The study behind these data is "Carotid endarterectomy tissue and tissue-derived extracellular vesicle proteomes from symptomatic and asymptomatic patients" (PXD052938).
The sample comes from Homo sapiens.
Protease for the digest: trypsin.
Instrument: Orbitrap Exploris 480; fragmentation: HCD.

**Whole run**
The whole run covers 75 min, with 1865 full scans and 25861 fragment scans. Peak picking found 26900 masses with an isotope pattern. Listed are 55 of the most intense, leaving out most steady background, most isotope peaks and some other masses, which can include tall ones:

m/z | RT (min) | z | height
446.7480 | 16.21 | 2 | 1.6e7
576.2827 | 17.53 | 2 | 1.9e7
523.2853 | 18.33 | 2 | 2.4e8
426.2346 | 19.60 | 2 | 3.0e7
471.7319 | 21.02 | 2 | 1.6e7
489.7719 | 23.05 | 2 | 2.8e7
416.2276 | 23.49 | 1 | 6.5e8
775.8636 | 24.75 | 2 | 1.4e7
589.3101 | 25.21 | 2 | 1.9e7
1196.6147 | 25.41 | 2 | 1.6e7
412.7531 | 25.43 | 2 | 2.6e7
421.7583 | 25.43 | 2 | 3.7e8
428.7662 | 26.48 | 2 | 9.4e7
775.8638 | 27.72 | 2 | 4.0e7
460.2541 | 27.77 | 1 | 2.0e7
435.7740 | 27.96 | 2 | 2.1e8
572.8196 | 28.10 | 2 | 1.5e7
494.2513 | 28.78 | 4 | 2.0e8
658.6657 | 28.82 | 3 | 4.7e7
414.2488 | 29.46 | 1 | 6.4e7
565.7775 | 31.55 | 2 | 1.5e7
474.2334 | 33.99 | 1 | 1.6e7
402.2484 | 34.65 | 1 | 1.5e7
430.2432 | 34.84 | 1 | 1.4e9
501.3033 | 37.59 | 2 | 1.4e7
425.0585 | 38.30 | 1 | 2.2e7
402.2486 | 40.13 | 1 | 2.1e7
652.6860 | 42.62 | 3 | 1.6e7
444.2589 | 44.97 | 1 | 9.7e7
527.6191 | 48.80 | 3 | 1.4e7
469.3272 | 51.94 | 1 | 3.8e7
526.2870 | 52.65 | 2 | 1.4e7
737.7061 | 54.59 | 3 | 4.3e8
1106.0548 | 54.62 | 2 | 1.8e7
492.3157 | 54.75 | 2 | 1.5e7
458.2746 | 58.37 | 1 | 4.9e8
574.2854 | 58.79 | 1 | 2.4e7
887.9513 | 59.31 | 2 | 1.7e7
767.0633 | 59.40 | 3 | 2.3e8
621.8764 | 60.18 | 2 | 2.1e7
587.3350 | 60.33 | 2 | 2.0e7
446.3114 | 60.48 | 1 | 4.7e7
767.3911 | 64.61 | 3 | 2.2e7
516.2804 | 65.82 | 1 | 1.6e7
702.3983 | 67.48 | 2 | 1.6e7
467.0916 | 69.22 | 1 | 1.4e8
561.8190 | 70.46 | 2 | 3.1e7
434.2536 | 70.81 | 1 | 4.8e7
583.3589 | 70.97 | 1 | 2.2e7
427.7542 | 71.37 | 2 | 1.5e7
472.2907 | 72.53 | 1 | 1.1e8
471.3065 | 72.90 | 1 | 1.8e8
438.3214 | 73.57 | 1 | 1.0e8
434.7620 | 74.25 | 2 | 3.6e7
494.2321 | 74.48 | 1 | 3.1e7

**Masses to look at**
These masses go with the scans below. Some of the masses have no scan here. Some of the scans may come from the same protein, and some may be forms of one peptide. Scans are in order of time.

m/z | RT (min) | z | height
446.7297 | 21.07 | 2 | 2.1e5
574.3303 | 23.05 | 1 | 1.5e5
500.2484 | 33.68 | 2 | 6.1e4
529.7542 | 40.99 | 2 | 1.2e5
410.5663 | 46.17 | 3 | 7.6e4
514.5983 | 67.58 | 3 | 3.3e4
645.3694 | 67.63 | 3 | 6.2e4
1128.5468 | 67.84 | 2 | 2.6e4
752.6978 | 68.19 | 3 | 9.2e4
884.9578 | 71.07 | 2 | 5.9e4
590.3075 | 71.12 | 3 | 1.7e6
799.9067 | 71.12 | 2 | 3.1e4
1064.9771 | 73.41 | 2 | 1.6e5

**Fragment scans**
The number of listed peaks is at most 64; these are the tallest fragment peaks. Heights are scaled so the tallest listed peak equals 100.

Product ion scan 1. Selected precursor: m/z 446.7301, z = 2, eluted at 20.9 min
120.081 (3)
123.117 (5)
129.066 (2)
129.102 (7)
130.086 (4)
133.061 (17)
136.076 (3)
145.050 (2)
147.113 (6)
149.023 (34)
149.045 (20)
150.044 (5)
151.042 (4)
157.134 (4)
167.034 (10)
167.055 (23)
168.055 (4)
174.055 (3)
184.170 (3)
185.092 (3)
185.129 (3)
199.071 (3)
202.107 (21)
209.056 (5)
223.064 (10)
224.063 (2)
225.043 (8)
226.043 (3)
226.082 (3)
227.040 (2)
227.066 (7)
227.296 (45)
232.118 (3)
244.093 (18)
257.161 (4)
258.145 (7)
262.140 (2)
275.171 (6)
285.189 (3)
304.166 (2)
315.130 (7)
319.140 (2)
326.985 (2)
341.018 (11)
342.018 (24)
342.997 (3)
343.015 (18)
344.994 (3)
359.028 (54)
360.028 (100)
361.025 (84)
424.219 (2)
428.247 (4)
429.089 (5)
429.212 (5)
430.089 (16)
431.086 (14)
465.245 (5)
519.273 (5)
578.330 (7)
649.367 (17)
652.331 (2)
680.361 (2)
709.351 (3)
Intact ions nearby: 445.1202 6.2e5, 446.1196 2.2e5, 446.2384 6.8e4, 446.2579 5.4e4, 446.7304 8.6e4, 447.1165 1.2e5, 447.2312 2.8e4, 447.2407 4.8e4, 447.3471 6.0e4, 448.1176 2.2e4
ID: DQALW(kyn)QK (40%); or other (60%)
Peak labels:
129.102 y1-H2O
130.086 y1-NH3
147.113 y1
226.082 b2-H2O
227.066 b2-NH3
244.093 b2
257.161 y2-H2O
258.145 y2-NH3
275.171 y2
315.130 b3
465.245 y3
578.330 y4
649.367 y5

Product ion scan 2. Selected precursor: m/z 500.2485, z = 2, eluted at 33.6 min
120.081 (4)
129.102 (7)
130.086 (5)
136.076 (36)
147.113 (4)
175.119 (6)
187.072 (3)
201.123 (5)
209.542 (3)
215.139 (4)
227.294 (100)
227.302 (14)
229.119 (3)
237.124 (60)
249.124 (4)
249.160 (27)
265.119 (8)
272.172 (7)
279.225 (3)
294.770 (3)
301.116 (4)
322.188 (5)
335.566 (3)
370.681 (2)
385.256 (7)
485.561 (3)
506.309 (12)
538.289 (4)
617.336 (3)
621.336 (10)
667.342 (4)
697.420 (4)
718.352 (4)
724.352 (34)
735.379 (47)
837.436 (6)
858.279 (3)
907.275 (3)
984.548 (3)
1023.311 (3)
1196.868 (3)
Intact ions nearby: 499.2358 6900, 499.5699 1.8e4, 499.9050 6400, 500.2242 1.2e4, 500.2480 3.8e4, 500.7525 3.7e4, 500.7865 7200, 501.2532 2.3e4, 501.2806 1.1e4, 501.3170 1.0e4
ID: TYNDALFR (99%)
Peak labels:
120.081 F immonium
136.076 Y immonium
175.119 y1
187.072 internal-DA
237.124 a2
265.119 b2
301.116 internal-NDA
322.188 y2
506.309 y4
621.336 y5
718.352 y6-NH3
735.379 y6

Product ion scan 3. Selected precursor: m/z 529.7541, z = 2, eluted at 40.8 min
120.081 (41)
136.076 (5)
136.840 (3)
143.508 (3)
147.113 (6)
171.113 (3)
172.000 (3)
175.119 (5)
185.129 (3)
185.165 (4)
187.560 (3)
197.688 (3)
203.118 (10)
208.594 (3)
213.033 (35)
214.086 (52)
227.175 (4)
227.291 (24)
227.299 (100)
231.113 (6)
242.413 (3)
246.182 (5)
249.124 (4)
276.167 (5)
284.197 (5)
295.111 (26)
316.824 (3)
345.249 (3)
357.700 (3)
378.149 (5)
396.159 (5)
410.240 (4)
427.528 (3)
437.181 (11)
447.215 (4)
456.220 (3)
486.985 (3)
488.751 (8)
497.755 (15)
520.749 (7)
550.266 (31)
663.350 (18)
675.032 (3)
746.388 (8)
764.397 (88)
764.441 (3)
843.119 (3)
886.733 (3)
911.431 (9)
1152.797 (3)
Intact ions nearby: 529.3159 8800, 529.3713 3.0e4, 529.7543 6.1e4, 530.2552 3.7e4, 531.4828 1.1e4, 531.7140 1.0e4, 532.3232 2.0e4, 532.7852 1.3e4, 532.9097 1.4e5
ID: unassigned

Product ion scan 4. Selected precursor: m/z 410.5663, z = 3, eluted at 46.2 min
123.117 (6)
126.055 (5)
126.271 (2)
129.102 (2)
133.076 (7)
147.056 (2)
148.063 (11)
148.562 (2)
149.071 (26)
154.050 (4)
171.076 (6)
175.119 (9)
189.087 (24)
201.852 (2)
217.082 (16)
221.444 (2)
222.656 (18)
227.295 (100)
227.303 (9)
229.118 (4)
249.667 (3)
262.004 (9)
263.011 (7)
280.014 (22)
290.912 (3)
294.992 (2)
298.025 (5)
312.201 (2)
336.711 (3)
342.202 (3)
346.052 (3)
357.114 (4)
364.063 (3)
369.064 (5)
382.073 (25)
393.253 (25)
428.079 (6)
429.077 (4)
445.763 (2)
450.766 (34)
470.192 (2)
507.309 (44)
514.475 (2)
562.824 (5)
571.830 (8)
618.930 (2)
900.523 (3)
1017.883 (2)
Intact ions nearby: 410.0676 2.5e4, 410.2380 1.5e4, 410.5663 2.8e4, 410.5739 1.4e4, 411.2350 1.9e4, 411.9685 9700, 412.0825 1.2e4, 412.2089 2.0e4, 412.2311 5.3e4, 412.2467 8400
ID: SEIDLLN(deam)IRR (90%)
Peak labels:
175.119 y1
189.087 a2
217.082 b2
222.656 y3++
336.711 y5++
342.202 internal-IDL
393.253 y6++
450.766 y7++
507.309 y8++
562.824 y9-H2O++
571.830 y9++
900.523 y7

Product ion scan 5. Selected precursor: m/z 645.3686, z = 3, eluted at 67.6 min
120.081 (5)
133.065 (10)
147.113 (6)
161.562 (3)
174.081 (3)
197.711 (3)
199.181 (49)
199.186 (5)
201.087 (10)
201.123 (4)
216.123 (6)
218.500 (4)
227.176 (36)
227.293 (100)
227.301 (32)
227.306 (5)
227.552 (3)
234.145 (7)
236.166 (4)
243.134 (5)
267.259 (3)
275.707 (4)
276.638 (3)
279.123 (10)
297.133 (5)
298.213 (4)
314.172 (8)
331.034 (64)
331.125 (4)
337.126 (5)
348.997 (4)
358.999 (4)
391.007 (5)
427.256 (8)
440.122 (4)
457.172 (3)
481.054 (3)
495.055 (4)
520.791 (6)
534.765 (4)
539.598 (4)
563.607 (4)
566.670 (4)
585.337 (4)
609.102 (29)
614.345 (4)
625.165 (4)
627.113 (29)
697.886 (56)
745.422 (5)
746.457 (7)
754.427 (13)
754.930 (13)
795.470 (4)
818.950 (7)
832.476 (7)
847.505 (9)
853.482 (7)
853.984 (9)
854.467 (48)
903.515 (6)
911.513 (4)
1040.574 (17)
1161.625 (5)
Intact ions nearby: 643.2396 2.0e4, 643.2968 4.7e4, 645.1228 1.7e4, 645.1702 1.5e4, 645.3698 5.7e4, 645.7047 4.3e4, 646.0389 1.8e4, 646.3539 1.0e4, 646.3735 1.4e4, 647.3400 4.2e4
ID: LLAELPASVHALTGVDLSK (99%)
Peak labels:
147.113 y1
199.181 a2
227.176 b2
234.145 y2
298.213 b3
314.172 internal-LAE
427.256 b4
520.791 y10++
697.886 y14++
745.422 y15-H2O++
754.427 y15++
754.930 y15++ M+1
818.950 y16++
832.476 y8
854.467 y17++
903.515 y9
1040.574 y10

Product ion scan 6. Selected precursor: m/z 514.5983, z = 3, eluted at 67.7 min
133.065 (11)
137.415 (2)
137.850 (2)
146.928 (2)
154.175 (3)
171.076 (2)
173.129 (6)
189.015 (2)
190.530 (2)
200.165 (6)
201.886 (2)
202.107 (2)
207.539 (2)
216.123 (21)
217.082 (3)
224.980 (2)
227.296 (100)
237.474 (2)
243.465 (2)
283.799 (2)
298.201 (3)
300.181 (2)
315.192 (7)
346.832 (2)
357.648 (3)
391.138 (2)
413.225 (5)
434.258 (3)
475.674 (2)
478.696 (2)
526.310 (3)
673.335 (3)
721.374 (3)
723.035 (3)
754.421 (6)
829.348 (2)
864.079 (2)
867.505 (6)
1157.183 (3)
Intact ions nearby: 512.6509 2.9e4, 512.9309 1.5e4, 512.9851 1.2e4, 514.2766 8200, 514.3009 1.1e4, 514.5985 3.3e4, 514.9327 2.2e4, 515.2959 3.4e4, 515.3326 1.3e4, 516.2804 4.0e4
ID: TDEDTIIDIITHR (90%)
Peak labels:
217.082 b2
413.225 y3
434.258 y7++
526.310 y4
754.421 y6
867.505 y7

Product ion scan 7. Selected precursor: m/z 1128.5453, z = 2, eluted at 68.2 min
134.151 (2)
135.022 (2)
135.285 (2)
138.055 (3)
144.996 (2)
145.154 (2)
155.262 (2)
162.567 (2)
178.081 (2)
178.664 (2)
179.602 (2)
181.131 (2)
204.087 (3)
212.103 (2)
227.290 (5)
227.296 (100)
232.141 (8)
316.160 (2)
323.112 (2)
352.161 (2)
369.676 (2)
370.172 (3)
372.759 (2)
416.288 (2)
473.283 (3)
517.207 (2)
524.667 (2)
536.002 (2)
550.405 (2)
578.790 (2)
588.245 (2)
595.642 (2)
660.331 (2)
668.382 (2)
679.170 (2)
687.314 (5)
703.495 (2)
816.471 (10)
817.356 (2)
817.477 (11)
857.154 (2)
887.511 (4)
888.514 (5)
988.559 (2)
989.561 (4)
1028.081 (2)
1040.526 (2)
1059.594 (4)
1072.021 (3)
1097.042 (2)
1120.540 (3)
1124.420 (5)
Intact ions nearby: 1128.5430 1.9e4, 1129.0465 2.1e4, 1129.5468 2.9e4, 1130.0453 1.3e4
ID: NPSAM(ox)AVESFM(ox)ATAPFVQIGR (99%)
Peak labels:
212.103 b2
232.141 y2
352.161 b4-H2O
370.172 b4
473.283 y4
517.207 b5
588.245 b6
687.314 b7
816.471 y7
887.511 y8
988.559 y9
1059.594 y10

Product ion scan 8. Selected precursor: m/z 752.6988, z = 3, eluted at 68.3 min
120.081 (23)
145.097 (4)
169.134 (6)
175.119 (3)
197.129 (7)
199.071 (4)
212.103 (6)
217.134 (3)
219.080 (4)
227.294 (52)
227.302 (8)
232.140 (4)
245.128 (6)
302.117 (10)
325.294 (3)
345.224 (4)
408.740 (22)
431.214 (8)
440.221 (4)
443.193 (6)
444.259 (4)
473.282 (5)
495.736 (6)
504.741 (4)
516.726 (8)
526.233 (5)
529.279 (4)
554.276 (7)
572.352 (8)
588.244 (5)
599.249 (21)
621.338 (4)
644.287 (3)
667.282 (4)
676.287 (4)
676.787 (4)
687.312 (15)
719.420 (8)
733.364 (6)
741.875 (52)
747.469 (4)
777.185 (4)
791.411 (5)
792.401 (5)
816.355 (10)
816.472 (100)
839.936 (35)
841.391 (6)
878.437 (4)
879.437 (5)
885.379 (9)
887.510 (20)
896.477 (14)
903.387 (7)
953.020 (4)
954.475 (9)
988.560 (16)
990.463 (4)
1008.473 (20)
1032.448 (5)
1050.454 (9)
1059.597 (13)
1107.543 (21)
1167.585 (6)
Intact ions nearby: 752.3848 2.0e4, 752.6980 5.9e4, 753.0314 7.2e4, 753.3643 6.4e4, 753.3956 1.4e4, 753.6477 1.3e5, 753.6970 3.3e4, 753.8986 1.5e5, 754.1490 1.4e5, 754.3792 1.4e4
Same neutral mass as scan 7, at another charge and at about the same time. The peaks in common include scan 7's b6, b7, y2, y4, y7, y8, y9 and y10.
ID: NPSAM(ox)AVESFM(ox)ATAPFVQIGR (98%)
Peak labels:
120.081 F immonium
175.119 y1
212.103 b2
217.134 internal-PF-CO
219.080 internal-AM(ox)
232.140 y2
245.128 internal-PF
345.224 y3
408.740 y7++
444.259 y8++
473.282 y4
572.352 y5
588.244 b6
687.312 b7
719.420 y6
816.355 b8
816.472 y7
885.379 b9-H2O
887.510 y8
903.387 b9
988.560 y9
1032.448 b10-H2O
1050.454 b10
1059.597 y10

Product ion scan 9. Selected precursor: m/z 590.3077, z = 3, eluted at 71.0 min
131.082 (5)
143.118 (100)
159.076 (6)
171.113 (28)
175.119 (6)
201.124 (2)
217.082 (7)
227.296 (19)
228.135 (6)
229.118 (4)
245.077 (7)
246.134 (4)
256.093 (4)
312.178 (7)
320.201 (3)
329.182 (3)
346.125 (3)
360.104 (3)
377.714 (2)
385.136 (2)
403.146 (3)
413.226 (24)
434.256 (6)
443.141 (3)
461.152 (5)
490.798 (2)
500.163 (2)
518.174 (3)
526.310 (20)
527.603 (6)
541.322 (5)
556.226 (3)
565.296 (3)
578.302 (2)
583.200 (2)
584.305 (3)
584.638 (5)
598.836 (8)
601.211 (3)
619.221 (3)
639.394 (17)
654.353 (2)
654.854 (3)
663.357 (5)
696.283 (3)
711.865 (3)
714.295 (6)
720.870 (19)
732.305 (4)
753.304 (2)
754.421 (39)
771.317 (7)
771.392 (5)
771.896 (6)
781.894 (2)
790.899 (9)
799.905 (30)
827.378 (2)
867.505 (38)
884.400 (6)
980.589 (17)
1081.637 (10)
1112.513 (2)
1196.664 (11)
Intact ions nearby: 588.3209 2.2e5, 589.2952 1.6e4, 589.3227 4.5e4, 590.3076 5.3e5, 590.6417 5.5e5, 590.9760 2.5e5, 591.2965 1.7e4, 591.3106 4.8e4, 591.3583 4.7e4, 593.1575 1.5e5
Relative to scan 6, this peptide measures about 227.13 Da heavier. The peaks in common include scan 6's y3, y4, y6, y7 and y7++.
ID: GLGTDEDTIIDIITHR (99%)
Peak labels:
131.082 internal-GT-CO
143.118 a2
159.076 internal-GT
171.113 b2
175.119 y1
201.124 internal-ID-CO
217.082 internal-TD
228.135 b3
229.118 internal-ID
245.077 internal-DE
312.178 y2
320.201 y5++
329.182 b4
346.125 internal-TDE
360.104 internal-DED
377.714 y6++
403.146 internal-GTDE
413.226 y3
434.256 y7++
461.152 internal-TDED
490.798 y8++
526.310 y4
541.322 y9++
584.305 parent-H2O+++
584.638 parent-NH3+++
598.836 y10++
639.394 y5
654.353 y11-H2O++
654.854 y11-H2O++ M+1
663.357 y11++
711.865 y12-H2O++
720.870 y12++
754.421 y6
771.317 b8-H2O
771.392 y13++
771.896 y13++ M+1
790.899 y14-H2O++
799.905 y14++
867.505 y7
884.400 b9-H2O
980.589 y8
1081.637 y9
1112.513 b11-H2O
1196.664 y10

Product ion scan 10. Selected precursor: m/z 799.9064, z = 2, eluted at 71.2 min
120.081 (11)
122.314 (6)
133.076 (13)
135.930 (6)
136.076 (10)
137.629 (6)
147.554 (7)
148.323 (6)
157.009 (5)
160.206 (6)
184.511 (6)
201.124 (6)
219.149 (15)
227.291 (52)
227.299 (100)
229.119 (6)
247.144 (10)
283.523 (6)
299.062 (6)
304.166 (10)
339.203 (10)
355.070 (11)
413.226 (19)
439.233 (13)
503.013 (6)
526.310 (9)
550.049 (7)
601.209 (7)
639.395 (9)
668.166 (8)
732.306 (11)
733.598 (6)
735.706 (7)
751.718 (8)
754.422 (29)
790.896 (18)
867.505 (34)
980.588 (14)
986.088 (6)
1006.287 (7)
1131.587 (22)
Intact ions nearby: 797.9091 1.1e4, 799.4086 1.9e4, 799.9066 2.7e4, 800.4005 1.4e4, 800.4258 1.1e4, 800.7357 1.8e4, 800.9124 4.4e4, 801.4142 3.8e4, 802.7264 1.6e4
Compared with scan 6, the neutral mass is about 57.03 Da heavier. Recurring here: that scan's y3, y4, y6 and y7.
ID: GTDEDTIIDIITHR (90%)
Peak labels:
413.226 y3
526.310 y4
601.209 b6-H2O
639.395 y5
732.306 b7
754.422 y6
790.896 parent-H2O++
867.505 y7
980.588 y8

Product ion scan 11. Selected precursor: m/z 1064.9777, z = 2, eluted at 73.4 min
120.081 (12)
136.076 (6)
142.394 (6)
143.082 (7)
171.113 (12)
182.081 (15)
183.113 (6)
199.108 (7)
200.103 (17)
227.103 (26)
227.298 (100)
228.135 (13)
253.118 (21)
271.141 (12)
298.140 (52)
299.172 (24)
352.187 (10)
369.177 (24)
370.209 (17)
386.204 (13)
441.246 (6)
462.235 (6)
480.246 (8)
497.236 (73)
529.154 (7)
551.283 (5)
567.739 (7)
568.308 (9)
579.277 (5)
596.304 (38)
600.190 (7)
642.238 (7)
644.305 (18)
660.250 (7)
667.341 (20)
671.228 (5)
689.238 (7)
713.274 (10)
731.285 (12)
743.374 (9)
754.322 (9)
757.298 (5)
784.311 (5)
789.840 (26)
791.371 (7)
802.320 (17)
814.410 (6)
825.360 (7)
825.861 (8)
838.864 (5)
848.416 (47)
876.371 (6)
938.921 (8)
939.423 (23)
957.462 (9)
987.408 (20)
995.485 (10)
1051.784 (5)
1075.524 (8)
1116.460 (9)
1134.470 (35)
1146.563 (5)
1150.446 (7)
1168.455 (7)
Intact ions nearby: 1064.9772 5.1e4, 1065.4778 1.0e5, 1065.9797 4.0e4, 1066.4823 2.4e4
ID: LSGGDDDAAGQFFPEAAQVAY (99%)
Peak labels:
120.081 F immonium
136.076 Y immonium
182.081 y1
183.113 b2-H2O
200.103 internal-AAG
253.118 y2
271.141 internal-AAQ
298.140 internal-PEA
299.172 internal-AQV
352.187 y3
369.177 internal-PEAA
370.209 internal-AAQV
462.235 y4-H2O
480.246 y4
497.236 internal-PEAAQ
551.283 y5
596.304 internal-PEAAQV
642.238 b7-H2O
660.250 b7
713.274 b8-H2O
731.285 b8
784.311 b9-H2O
802.320 b9
848.416 y8
987.408 b11
995.485 y9
1116.460 b12-H2O
1134.470 b12

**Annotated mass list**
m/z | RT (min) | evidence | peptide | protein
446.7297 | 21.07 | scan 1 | DQALW(kyn)QK (only a guess) | ENTPD1, if the peptide is right
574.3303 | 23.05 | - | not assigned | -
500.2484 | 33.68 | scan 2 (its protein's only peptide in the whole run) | TYNDALFR | CLDND1 (rests on one peptide)
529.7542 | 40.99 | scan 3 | not assigned | -
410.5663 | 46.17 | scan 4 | SEIDLLN(deam)IRR | ANXA6
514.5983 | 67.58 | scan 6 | TDEDTIIDIITHR | ANXA6
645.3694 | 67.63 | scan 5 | LLAELPASVHALTGVDLSK | FLOT2
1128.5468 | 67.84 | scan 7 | NPSAM(ox)AVESFM(ox)ATAPFVQIGR | TMEM43
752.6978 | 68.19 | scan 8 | NPSAM(ox)AVESFM(ox)ATAPFVQIGR | TMEM43
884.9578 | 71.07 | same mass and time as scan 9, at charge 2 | GLGTDEDTIIDIITHR | ANXA6
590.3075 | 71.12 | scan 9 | GLGTDEDTIIDIITHR | ANXA6
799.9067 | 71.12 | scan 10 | GTDEDTIIDIITHR | ANXA6
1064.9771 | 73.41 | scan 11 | LSGGDDDAAGQFFPEAAQVAY | ANXA6

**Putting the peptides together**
- Scans 4, 6, 9, 10 and 11: 5 peptides of Annexin A6 (ANXA6, P08133). These scans cover residues 320-340, 378-393 and 630-639 of its 673 residues.